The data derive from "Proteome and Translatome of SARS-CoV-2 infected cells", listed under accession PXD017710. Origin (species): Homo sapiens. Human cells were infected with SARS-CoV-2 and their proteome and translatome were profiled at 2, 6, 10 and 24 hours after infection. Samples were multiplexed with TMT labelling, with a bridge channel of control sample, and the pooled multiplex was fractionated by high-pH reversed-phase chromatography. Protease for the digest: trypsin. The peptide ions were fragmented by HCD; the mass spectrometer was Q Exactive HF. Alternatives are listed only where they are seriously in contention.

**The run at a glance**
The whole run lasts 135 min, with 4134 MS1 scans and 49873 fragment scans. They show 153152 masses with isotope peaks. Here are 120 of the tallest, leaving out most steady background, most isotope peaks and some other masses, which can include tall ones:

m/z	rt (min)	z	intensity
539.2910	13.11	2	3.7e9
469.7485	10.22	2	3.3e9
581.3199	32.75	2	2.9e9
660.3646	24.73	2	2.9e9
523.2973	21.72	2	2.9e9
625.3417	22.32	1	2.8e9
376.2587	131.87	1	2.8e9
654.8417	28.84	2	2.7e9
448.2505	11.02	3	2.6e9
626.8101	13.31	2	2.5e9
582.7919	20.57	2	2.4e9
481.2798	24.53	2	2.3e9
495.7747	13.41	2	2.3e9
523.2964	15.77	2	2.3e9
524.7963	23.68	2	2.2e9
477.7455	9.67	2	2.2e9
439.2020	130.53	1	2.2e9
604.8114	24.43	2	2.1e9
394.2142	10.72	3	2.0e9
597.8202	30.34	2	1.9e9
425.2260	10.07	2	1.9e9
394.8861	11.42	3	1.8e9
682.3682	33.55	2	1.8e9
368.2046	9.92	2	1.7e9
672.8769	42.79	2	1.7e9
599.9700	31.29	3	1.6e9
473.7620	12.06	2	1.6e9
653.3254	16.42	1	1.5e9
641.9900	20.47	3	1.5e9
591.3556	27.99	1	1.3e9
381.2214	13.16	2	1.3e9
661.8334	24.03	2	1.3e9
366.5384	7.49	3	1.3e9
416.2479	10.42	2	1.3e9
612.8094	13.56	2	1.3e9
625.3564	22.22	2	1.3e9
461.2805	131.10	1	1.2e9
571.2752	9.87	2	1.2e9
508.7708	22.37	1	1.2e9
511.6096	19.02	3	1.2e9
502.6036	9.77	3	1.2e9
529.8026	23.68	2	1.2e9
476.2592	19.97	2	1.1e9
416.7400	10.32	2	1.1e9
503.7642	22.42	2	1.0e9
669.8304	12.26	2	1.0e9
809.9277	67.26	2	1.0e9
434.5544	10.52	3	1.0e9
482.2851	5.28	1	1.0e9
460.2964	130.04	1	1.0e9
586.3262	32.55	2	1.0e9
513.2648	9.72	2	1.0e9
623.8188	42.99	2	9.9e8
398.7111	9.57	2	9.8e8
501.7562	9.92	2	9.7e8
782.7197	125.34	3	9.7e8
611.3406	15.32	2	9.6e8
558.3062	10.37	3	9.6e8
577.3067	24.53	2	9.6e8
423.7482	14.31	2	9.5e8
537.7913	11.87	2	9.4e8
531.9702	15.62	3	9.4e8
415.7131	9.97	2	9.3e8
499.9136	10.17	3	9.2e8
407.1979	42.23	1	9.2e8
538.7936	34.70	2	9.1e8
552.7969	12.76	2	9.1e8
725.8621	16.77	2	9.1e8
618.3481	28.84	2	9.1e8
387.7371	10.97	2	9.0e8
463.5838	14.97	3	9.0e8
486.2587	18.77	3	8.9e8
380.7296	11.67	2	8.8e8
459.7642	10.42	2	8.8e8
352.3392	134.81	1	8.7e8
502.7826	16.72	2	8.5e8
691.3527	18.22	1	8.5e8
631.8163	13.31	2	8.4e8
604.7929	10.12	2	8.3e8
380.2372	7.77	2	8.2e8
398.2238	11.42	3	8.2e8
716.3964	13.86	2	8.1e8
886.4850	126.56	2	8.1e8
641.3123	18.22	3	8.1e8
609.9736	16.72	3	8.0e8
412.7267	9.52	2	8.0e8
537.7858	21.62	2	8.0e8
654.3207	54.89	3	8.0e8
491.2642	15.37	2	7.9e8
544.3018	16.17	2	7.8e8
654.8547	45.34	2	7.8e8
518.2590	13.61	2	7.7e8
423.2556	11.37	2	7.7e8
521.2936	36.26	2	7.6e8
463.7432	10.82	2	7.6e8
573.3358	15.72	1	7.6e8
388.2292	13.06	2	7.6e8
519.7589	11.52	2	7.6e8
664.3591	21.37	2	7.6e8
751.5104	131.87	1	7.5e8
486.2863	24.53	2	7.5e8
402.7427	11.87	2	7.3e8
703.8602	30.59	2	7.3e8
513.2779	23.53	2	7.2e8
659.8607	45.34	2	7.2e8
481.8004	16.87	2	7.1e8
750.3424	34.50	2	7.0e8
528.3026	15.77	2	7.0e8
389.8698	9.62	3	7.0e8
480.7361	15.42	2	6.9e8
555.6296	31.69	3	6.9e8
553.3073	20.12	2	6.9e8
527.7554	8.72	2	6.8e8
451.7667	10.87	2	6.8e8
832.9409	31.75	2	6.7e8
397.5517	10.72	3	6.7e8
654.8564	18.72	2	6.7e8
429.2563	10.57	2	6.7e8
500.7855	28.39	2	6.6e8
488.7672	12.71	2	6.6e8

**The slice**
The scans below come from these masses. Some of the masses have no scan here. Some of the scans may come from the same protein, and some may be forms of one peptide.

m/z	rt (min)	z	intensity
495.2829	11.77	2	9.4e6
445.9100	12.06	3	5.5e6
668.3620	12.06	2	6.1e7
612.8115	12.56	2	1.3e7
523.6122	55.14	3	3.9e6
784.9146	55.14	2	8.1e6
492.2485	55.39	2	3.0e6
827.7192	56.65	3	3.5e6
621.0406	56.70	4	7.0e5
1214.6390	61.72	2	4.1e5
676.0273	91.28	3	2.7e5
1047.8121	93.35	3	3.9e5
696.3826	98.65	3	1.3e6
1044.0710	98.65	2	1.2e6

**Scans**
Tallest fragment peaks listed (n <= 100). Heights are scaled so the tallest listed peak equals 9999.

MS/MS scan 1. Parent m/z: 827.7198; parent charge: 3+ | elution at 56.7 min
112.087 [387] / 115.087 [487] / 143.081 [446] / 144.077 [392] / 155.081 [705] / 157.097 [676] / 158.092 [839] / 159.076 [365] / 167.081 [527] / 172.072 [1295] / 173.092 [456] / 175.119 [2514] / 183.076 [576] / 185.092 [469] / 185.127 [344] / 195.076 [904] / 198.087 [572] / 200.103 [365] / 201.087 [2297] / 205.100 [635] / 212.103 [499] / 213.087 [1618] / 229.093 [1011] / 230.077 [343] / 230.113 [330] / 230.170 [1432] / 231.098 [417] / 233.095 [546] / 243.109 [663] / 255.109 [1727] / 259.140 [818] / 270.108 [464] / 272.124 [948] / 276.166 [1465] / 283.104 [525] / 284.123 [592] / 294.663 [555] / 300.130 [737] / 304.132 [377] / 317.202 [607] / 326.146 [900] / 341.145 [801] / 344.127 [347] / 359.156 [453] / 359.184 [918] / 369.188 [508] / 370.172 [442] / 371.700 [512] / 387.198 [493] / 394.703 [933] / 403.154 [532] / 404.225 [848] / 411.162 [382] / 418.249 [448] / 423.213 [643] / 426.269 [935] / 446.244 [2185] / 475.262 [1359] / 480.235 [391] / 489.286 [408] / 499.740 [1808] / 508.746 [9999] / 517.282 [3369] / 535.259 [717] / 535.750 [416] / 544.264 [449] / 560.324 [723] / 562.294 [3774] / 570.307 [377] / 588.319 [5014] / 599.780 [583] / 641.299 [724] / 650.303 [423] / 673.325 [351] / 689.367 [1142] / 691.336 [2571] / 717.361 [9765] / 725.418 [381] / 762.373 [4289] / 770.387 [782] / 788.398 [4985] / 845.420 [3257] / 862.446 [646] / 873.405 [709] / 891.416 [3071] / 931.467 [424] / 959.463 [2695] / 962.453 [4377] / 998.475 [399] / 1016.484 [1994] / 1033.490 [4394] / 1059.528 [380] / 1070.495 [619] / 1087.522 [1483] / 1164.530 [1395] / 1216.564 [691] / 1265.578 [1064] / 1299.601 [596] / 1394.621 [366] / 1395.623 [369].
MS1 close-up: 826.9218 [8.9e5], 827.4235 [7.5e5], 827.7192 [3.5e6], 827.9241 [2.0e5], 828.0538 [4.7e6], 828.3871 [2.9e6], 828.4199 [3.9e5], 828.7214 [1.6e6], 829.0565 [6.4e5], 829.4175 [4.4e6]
Fragment assignments: imm. R-NH3 at 112.087; int(AA-CO) at 115.087; int(AA) at 143.081; int(GN-CO) at 144.077; y1-NH3 at 158.092; int(SA) at 159.076; int(GN) at 172.072; int(EA-CO) at 173.092; y1 at 175.119; int(EA-H2O) at 183.076; int(AQ) at 200.103; int(EA) at 201.087; int(TM-CO) at 205.100; int(QT-H2O) at 212.103; int(ET-H2O) at 213.087; int(GNG) at 229.093; int(QT) at 230.113; cleaved tag at 230.170; int(ET) at 231.098; int(TM) at 233.095; int(AGN) at 243.109; y2-NH3 at 259.140; int(EAA) at 272.124; y2 at 276.166; int(AGNG) at 300.130; int(TMA) at 304.132; b1 at 317.202; int(GAET) at 359.156; y3-NH3 at 387.198; y3 at 404.225; a2 at 418.249; b2 at 446.244; y4 at 475.262; a3 at 489.286; b3 at 517.282; a4 at 560.324; y5 at 562.294; b4-H2O at 570.307; b4 at 588.319; y6-H2O at 673.325; a5 at 689.367; y6 at 691.336; b5 at 717.361; y7 at 762.373; b6-H2O at 770.387; b6 at 788.398; b7 at 845.420; y8-H2O at 873.405; y8 at 891.416; a8 at 931.467; b8 at 959.463; y9 at 962.453; b9-H2O at 998.475; b9 at 1016.484; y10 at 1033.490; a10 at 1059.528; b10-NH3 at 1070.495; b10 at 1087.522; y11 at 1164.530; b11 at 1216.564; y12 at 1265.578; b12-H2O at 1299.601; y13 at 1394.621; y13 13C at 1395.623
First choice: (+229.16)-SEAAEAGNGAETMAAEAESAQTR
Reliability: near certain, 99%

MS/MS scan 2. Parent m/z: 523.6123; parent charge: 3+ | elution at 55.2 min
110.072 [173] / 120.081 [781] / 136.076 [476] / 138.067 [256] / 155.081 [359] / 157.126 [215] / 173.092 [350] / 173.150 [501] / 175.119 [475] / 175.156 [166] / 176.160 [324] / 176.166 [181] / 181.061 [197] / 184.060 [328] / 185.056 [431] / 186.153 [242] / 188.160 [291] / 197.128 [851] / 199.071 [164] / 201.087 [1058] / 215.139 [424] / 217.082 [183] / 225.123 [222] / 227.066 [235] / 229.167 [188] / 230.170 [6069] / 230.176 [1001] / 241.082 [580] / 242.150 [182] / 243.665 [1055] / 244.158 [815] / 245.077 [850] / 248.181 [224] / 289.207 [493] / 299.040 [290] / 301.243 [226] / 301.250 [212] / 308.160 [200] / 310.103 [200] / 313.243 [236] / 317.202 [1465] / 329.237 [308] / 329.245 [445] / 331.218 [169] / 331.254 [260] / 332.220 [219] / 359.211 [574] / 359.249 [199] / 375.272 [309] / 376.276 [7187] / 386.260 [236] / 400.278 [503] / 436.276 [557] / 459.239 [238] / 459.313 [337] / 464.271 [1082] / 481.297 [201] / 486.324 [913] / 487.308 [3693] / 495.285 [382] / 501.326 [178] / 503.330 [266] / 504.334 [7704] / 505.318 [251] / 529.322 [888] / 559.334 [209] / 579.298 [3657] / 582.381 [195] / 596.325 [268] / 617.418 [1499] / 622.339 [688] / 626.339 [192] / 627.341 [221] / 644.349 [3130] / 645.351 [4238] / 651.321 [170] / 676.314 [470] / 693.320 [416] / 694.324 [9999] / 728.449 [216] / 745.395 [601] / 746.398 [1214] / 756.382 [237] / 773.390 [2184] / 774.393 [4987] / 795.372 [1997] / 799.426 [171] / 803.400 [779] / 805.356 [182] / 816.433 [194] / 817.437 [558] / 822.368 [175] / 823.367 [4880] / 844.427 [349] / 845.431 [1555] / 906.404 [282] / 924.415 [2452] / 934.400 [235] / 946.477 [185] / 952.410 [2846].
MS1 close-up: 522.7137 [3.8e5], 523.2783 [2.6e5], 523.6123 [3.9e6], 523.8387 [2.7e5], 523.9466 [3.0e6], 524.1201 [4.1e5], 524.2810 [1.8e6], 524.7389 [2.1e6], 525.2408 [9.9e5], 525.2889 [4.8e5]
Fragment assignments: imm. F at 120.081; int(DE-CO) at 217.082; int(DE-H2O) at 227.066; cleaved tag at 230.170; int(IQ) at 242.150; y2-NH3++ at 244.158; int(DE) at 245.077; a1 at 289.207; b1 at 317.202; y1-NH3 at 359.249; y1 at 376.276; a2 at 436.276; b2 at 464.271; y2-H2O at 486.324; y2-NH3 at 487.308; y2 at 504.334; b3 at 579.298; y3 at 617.418; b4-H2O at 676.314; b4 at 694.324; y4-H2O at 728.449; a5 at 795.372; b5-H2O at 805.356; b5 at 823.367; a6 at 924.415; b6-H2O at 934.400; b6 at 952.410
First choice: (+229.16)-SFDDEEIQK(+229.16)
Reliability: near certain, 99%

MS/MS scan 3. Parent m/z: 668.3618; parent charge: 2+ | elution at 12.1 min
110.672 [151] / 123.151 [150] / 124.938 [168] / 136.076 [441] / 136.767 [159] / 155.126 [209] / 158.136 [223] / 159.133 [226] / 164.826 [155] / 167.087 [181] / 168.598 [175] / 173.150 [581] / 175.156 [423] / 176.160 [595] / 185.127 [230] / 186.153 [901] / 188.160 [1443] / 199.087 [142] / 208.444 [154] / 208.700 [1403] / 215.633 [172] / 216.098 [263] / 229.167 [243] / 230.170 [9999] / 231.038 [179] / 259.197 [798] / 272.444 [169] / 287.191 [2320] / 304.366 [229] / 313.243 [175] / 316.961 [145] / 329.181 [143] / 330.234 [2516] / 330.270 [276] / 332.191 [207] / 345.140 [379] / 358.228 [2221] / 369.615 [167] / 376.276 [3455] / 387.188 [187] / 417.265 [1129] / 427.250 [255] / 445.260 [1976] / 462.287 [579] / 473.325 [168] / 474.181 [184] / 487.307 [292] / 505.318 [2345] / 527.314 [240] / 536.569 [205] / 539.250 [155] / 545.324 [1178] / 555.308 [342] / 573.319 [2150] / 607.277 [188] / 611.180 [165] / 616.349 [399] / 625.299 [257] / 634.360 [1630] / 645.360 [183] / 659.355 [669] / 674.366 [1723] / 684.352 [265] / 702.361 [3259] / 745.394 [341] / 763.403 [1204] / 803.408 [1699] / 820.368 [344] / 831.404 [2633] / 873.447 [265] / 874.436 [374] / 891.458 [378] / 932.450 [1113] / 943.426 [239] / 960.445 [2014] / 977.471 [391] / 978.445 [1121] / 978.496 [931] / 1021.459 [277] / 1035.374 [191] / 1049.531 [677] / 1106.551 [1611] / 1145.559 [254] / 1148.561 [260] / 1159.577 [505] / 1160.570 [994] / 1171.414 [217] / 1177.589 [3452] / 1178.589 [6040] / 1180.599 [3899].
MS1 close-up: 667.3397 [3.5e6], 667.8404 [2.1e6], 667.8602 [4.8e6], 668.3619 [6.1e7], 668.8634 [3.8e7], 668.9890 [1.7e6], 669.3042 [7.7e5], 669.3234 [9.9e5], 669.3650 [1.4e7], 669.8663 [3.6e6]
Fragment assignments: int(SQ) at 216.098; cleaved tag at 230.170; a1 at 259.197; b1 at 287.191; a2 at 330.234; int(SQE) at 345.140; b2 at 358.228; y1 at 376.276; a3 at 417.265; b3-H2O at 427.250; b3 at 445.260; int(SQEE) at 474.181; y2-H2O at 487.307; y2 at 505.318; a4 at 545.324; b4-H2O at 555.308; b4 at 573.319; y3-H2O at 616.349; y3 at 634.360; precursor-H2O++ at 659.355; a5 at 674.366; b5-H2O at 684.352; b5 at 702.361; y4-H2O at 745.394; y4 at 763.403; a6 at 803.408; b6 at 831.404; y5-H2O at 873.447; y5-NH3 at 874.436; y5 at 891.458; a7 at 932.450; b7-NH3 at 943.426; b7 at 960.445; y6 at 978.496; y7 at 1049.531
First choice: (+229.16)-GASQEEEK(+229.16)
Reliability: near certain, 99%

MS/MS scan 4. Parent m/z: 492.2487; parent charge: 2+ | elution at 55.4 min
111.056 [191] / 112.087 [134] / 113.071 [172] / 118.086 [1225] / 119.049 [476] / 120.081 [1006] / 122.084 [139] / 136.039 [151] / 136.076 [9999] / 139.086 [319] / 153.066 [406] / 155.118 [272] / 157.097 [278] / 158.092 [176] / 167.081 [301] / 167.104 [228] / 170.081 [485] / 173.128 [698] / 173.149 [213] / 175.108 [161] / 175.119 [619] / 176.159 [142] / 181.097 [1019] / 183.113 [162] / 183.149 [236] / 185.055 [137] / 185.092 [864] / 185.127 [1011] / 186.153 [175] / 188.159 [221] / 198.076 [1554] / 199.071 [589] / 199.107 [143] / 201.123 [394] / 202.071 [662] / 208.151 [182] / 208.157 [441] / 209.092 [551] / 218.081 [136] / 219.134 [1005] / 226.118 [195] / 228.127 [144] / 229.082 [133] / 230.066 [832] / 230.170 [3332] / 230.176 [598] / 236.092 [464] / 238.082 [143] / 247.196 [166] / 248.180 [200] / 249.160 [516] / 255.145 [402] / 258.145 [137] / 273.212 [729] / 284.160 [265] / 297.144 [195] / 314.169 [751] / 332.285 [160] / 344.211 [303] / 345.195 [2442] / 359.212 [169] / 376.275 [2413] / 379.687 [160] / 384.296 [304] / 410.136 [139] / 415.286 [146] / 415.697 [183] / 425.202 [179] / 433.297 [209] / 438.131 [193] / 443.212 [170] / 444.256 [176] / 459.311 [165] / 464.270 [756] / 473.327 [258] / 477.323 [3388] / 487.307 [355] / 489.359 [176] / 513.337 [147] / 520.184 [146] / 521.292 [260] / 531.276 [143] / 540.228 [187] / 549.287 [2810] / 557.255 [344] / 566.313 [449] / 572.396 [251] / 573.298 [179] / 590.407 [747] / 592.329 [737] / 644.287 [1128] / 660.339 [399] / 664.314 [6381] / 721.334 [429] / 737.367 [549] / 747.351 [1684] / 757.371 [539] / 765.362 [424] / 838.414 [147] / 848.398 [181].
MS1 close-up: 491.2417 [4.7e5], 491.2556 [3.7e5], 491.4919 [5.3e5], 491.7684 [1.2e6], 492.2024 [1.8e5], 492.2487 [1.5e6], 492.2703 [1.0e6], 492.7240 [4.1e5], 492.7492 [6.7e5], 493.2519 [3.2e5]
Fragment assignments: y1 at 118.086; imm. F at 120.081; y2-H2O at 201.123; y2 at 219.134; cleaved tag at 230.170; b1 at 345.195; a2 at 464.270; a3 at 521.292; b3-H2O at 531.276; b3 at 549.287; b4 at 664.314; a5 at 737.367; b5-H2O at 747.351; b5 at 765.362; b6-H2O at 848.398
First choice: (+229.16)-DFGDTTV
Reliability: very likely, 95%

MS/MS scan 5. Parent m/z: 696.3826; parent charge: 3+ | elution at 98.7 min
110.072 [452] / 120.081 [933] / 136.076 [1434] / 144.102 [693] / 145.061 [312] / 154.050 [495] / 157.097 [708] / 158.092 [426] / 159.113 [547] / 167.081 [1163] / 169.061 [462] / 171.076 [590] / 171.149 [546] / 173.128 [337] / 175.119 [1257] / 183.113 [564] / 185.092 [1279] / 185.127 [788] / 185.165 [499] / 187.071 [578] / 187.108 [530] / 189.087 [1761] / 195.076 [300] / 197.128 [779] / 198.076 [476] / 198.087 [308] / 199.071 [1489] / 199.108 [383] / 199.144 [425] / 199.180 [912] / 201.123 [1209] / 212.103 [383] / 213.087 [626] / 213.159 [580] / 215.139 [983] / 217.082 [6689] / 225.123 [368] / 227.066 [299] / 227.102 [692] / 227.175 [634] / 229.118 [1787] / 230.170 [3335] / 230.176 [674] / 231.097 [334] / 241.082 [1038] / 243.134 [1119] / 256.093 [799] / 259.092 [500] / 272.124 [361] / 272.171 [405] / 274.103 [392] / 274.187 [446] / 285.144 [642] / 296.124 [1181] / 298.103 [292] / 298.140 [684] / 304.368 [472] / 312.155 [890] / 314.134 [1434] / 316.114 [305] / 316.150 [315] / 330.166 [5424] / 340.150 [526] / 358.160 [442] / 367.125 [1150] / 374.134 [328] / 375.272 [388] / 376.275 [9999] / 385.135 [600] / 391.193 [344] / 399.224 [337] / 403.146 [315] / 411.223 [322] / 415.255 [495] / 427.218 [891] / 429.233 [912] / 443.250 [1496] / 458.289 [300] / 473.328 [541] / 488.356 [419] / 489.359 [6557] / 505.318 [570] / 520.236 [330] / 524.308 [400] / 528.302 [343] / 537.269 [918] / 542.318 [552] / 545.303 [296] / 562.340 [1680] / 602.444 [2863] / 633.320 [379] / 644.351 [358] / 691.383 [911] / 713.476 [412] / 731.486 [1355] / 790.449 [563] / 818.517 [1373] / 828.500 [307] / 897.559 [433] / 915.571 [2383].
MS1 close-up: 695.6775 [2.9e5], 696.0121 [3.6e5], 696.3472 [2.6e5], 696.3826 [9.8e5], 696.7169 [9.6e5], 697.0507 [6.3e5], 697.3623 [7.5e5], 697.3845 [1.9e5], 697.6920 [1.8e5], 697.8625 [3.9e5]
Fragment assignments: int(GS) at 145.061; int(PS-CO) at 157.097; int(PS-H2O) at 167.081; int(EG-H2O) at 169.061; int(VV-CO) at 171.149; int(PS) at 185.092; int(IV-CO) at 185.165; int(EG) at 187.071; a2 at 189.087; b2-H2O at 199.071; int(EP-CO) at 199.108; int(VV) at 199.144; int(LI-CO) at 199.180; int(VE-CO) at 201.123; int(IV) at 213.159; int(EL-CO) at 215.139; b2 at 217.082; int(EL-H2O) at 225.123; int(EP) at 227.102; int(LI) at 227.175; int(VE) at 229.118; cleaved tag at 230.170; int(EE-CO) at 231.097; int(EE-H2O) at 241.082; int(EL) at 243.134; int(EGS-H2O) at 256.093; int(EE) at 259.092; int(EGS) at 274.103; int(SEP-H2O) at 296.124; int(EEG-H2O) at 298.103; b3-H2O at 312.155; int(SEP) at 314.134; int(EEG) at 316.114; b3 at 330.166; int(VEE-H2O) at 340.150; int(VEE) at 358.160; y1 at 376.275; int(EEGS) at 403.146; a4 at 415.255; int(PSEL) at 427.218; b4 at 443.250; y6++ at 458.289; y2 at 489.359; b5-H2O at 524.308; b5 at 542.318; y3 at 602.444; y4-H2O at 713.476; y4 at 731.486; y5 at 818.517; y6-H2O at 897.559; y6 at 915.571
First choice: SELIVVEEGSEPSELIK(+229.16)
Reliability: near certain, 99%

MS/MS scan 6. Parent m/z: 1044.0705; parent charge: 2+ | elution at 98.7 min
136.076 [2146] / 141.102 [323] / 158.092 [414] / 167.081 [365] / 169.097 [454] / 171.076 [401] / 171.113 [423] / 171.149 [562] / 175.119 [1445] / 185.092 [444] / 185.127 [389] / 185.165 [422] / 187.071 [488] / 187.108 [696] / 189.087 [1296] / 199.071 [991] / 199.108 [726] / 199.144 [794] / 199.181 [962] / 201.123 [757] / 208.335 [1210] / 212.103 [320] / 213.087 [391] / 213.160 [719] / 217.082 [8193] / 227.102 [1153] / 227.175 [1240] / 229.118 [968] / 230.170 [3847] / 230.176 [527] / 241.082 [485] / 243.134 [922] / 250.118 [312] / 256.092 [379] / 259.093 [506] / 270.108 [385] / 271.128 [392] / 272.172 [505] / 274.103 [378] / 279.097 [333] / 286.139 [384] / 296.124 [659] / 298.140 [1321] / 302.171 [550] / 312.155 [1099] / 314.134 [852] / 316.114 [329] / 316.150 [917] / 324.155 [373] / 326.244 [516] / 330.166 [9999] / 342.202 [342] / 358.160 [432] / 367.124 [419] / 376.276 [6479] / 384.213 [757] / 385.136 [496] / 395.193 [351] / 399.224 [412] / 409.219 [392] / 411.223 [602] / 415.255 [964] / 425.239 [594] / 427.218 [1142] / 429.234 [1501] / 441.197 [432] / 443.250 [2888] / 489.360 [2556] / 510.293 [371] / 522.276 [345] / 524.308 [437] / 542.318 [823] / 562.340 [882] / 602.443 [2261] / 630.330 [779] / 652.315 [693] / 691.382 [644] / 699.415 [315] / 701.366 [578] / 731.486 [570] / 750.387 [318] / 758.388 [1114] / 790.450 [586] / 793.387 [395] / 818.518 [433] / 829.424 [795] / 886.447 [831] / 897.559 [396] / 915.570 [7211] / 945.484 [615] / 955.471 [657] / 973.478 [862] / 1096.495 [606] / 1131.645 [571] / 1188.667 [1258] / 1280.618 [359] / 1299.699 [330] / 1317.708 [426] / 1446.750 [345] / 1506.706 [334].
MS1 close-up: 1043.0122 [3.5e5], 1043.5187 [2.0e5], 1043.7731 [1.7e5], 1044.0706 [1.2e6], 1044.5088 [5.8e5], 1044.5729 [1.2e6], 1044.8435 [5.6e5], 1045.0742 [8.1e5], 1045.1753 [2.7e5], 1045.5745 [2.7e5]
The same neutral mass as scan 5, in a different charge state and at about the same time. Recurring here: scan 5's b4, b5, y1, y2, y3, y4, y5 and y6.
Fragment assignments: int(PS-H2O) at 167.081; int(VV-CO) at 171.149; int(PS) at 185.092; int(IV-CO) at 185.165; int(EG) at 187.071; a2 at 189.087; b2-H2O at 199.071; int(EP-CO) at 199.108; int(VV) at 199.144; int(LI-CO) at 199.181; int(VE-CO) at 201.123; int(IV) at 213.160; b2 at 217.082; int(EP) at 227.102; int(LI) at 227.175; int(VE) at 229.118; cleaved tag at 230.170; int(EE-H2O) at 241.082; int(EL) at 243.134; int(EGS-H2O) at 256.092; int(EE) at 259.093; int(EGS) at 274.103; int(SEP-H2O) at 296.124; a3 at 302.171; b3-H2O at 312.155; int(SEP) at 314.134; int(EEG) at 316.114; int(LIV) at 326.244; b3 at 330.166; int(VEE) at 358.160; y1 at 376.276; a4 at 415.255; b4-H2O at 425.239; int(PSEL) at 427.218; b4 at 443.250; y2 at 489.360; b5-H2O at 524.308; b5 at 542.318; y3 at 602.443; y4 at 731.486; y5 at 818.518; y6-H2O at 897.559; y6 at 915.570; y8 at 1131.645; y9 at 1188.667; y10-H2O at 1299.699; y10 at 1317.708; y11 at 1446.750
First choice: SELIVVEEGSEPSELIK(+229.16)
Reliability: near certain, 99%

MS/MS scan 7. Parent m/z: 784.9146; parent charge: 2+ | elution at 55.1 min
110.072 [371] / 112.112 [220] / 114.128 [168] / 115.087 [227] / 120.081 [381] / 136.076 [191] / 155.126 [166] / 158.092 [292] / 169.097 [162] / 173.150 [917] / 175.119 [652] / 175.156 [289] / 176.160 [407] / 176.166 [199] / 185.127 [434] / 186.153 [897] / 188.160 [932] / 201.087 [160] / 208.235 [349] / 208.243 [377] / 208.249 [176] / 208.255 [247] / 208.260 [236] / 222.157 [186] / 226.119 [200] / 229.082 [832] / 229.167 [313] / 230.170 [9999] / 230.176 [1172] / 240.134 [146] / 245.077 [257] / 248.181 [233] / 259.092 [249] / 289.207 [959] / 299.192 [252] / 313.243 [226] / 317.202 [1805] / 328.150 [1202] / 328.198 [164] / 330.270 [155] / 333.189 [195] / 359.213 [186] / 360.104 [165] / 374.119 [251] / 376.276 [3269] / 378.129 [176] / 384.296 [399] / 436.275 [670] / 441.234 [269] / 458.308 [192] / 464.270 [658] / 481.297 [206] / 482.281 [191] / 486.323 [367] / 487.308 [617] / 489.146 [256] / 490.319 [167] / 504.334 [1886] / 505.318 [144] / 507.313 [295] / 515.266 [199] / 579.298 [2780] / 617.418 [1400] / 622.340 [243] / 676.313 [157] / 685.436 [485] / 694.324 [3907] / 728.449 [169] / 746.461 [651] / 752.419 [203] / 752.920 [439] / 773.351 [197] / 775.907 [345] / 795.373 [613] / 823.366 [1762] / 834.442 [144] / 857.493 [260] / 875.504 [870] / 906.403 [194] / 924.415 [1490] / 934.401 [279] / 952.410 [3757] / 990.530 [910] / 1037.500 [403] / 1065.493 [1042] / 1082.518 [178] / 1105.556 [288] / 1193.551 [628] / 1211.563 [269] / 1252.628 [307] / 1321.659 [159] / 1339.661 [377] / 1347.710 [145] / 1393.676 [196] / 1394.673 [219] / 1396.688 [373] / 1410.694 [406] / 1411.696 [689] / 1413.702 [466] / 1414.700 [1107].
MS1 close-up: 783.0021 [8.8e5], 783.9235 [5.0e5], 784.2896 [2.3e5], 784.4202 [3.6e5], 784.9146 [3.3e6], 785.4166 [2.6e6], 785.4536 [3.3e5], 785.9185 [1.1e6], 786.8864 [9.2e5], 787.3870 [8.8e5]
The same neutral mass as scan 2, at another charge and at about the same time. Shared peaks include that scan's b2, b3, b4, b5, b6, y1, y2 and y3.
Fragment assignments: imm. F at 120.081; cleaved tag at 230.170; int(DE) at 245.077; int(EE) at 259.092; a1 at 289.207; b1 at 317.202; int(DDE) at 360.104; int(DEE) at 374.119; y1 at 376.276; int(FDD) at 378.129; a2 at 436.275; b2 at 464.270; y2-H2O at 486.323; y2-NH3 at 487.308; int(DDEE) at 489.146; y2 at 504.334; b3 at 579.298; y3 at 617.418; b4-H2O at 676.313; b4 at 694.324; y4-H2O at 728.449; y4 at 746.461; precursor-H2O++ at 775.907; a5 at 795.373; b5 at 823.366; y5-H2O at 857.493; y5 at 875.504; a6 at 924.415; b6-H2O at 934.401; b6 at 952.410; y6 at 990.530; a7 at 1037.500; b7 at 1065.493; y7 at 1105.556; b8 at 1193.551; y8 at 1252.628
First choice: (+229.16)-SFDDEEIQK(+229.16)
Reliability: near certain, 99%

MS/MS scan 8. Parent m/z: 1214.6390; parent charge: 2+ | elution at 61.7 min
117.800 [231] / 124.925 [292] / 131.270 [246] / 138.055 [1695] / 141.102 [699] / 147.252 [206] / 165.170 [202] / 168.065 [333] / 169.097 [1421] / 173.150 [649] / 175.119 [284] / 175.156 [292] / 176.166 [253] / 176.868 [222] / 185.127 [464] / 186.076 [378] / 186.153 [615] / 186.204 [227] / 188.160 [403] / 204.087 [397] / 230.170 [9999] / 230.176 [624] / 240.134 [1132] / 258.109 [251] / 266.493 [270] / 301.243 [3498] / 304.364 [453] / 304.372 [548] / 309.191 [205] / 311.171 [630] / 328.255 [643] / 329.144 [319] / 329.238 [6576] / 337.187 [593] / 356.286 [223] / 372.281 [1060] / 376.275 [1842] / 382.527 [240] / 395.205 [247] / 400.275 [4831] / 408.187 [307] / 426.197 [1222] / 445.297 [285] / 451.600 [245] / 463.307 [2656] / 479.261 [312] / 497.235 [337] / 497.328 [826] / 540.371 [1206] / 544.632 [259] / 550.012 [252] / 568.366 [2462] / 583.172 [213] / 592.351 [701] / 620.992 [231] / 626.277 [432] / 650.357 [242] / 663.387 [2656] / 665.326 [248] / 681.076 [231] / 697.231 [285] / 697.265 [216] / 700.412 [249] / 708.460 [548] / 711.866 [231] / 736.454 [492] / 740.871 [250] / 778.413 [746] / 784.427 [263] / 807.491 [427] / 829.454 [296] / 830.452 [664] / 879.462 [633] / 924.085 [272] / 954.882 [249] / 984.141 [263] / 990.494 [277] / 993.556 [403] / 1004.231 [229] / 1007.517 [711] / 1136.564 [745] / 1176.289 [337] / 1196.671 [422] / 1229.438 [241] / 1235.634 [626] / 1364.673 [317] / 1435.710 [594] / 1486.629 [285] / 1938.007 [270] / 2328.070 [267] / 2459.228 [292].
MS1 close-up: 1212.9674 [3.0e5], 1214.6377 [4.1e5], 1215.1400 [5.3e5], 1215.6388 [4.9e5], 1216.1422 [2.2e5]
Fragment assignments: int(AP-CO) at 141.102; int(AP) at 169.097; cleaved tag at 230.170; int(APA) at 240.134; int(EQ) at 258.109; a1 at 301.243; int(APAA) at 311.171; int(AAAD) at 329.144; b1 at 329.238; int(APAP) at 337.187; a2 at 372.281; y1 at 376.275; b2 at 400.275; int(PAAAD) at 426.197; y2-H2O at 445.297; y2 at 463.307; int(PAPAAA) at 479.261; int(PAAADA) at 497.235; b3 at 497.328; a4 at 540.371; b4 at 568.366; y3 at 592.351; y4 at 663.387; a6 at 708.460; b6 at 736.454; y5 at 778.413; b7 at 807.491; y6 at 879.462; y7-NH3 at 990.494; b9 at 993.556; y7 at 1007.517; y8 at 1136.564; y9 at 1235.634; y10 at 1364.673; y11 at 1435.710
First choice: (+229.16)-VAPAPAAADAEVEQTDAESK(+229.16)
Reliability: near certain, 99%

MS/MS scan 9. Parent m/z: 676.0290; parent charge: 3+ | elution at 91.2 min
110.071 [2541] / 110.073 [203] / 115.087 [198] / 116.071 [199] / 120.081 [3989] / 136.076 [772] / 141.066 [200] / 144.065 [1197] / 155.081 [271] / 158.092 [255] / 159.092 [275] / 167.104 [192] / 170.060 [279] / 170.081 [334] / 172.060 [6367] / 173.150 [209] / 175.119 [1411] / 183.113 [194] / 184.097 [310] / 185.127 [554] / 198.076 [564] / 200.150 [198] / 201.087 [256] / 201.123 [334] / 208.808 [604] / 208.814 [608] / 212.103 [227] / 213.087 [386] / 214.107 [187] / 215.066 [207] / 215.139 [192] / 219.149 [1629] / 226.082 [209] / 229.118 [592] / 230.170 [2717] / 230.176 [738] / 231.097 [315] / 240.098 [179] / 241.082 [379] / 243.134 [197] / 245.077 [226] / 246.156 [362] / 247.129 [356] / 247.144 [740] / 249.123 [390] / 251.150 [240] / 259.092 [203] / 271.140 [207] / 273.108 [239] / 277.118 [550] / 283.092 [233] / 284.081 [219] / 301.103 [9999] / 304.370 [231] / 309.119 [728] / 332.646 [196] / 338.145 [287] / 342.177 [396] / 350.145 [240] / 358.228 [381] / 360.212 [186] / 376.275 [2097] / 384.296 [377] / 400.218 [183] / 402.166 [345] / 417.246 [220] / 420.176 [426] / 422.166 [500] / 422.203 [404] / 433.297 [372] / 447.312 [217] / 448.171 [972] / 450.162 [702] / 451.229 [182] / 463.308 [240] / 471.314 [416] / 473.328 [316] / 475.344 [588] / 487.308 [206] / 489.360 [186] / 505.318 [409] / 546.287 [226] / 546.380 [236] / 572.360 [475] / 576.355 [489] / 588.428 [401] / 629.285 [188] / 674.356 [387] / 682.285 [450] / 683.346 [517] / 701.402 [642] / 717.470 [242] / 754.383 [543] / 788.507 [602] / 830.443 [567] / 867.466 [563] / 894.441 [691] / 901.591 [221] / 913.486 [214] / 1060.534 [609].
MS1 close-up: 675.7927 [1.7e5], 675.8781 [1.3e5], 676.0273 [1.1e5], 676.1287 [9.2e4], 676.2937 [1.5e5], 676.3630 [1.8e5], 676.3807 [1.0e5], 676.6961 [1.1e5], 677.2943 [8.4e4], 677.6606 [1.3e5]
Fragment assignments: imm. H at 110.071; y1-NH3 at 158.092; y1 at 175.119; cleaved tag at 230.170; y5++ at 342.177; b1 at 358.228; y3-NH3 at 400.218; y3 at 417.246; b2 at 471.314; y4 at 546.287; b3 at 572.360; y5 at 683.346; b4 at 701.402; y6 at 754.383; b5 at 830.443; y7 at 867.466; b6-H2O at 913.486; b7 at 1060.534
First choice: (+229.16)-QLTEETEVLAHEIER
Reliability: near certain, 99%

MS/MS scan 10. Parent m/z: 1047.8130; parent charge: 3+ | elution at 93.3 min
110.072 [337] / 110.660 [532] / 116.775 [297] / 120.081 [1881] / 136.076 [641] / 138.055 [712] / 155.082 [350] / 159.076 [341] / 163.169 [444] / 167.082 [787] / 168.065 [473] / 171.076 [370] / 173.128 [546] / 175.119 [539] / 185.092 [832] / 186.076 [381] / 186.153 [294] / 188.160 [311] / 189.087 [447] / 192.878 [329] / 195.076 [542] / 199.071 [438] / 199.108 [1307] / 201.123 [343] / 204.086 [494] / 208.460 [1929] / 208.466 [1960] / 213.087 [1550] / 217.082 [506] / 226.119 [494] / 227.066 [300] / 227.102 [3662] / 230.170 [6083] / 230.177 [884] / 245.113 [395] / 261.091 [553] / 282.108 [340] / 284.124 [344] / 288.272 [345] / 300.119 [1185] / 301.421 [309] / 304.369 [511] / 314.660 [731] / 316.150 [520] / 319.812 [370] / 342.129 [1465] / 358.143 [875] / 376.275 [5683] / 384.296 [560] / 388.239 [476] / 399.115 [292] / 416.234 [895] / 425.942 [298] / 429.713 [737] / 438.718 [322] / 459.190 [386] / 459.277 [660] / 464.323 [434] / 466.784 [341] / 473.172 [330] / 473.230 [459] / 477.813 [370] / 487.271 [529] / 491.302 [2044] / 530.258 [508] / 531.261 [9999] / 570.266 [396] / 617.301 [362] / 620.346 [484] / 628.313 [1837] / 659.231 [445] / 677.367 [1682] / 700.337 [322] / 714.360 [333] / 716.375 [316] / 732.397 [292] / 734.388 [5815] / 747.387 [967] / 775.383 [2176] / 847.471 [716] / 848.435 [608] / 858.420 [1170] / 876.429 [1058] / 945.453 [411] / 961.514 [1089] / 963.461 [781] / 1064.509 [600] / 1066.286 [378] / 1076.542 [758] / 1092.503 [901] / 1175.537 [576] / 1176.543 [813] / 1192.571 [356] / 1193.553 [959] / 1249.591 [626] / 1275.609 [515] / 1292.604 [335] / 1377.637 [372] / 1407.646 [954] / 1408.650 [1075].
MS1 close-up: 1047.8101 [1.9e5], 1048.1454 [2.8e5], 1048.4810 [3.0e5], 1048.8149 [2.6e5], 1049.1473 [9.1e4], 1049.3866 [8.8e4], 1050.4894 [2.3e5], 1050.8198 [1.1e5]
Fragment assignments: imm. F at 120.081; int(TS-H2O) at 171.076; int(TV-CO) at 173.128; int(DP-CO) at 185.092; int(TS) at 189.087; int(SE-H2O) at 199.071; int(PE-CO) at 199.108; int(TV) at 201.123; int(DP) at 213.087; int(SE) at 217.082; int(PE) at 227.102; cleaved tag at 230.170; int(EM) at 261.091; int(TVD) at 316.150; int(EDP) at 342.129; int(PEM) at 358.143; y1 at 376.275; a2 at 388.239; b2 at 416.234; int(DPEM) at 473.172; y2 at 491.302; y8-NH3++ at 530.258; b3 at 531.261; y3 at 620.346; b4 at 628.313; int(PEMEGD) at 659.231; y4 at 677.367; y5-H2O at 716.375; y5 at 734.388; a5 at 747.387; b5 at 775.383; y6 at 847.471; a6 at 848.435; b6-H2O at 858.420; b6 at 876.429; b7-H2O at 945.453; y7 at 961.514; b7 at 963.461; a8 at 1064.509; y8 at 1076.542; b8 at 1092.503; b9-H2O at 1175.537; b9-H2O 13C at 1176.543; b9 at 1193.553; y11 at 1377.637; b11 at 1407.646; b11 13C at 1408.650
First choice: (+229.16)-GEDPFTSETVDPEMEGDDNLGGEDK(+229.16)
Reliability: near certain, 99%

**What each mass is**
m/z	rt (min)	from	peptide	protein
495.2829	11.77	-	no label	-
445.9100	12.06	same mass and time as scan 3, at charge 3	(+229.16)-GASQEEEK(+229.16)	SCIN
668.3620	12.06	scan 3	(+229.16)-GASQEEEK(+229.16)	SCIN
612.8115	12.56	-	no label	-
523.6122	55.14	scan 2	(+229.16)-SFDDEEIQK(+229.16)	AKAP8
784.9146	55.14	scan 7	(+229.16)-SFDDEEIQK(+229.16)	AKAP8
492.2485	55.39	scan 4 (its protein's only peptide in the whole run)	(+229.16)-DFGDTTV	SPAST (rests on one peptide)
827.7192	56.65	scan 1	(+229.16)-SEAAEAGNGAETMAAEAESAQTR	AKAP8
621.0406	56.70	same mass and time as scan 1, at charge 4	(+229.16)-SEAAEAGNGAETMAAEAESAQTR	AKAP8
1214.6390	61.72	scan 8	(+229.16)-VAPAPAAADAEVEQTDAESK(+229.16)	AKAP8
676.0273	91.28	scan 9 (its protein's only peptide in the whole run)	(+229.16)-QLTEETEVLAHEIER	TRIM35 (rests on one peptide)
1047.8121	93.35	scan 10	(+229.16)-GEDPFTSETVDPEMEGDDNLGGEDK(+229.16)	AKAP8
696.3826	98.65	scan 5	SELIVVEEGSEPSELIK(+229.16)	SCIN
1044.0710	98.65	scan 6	SELIVVEEGSEPSELIK(+229.16)	SCIN

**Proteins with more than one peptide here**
- Scans 1, 2, 7, 8 and 10: 4 peptides of A-kinase anchor protein 8 (AKAP8, O43823). These scans cover residues 399-407, 542-566 and 644-686 of its 692 residues.
- Scans 3, 5 and 6: 2 peptides of Scinderin (SCIN, Q9Y6U3). These scans cover residues 206-222 and 557-564 of its 715 residues.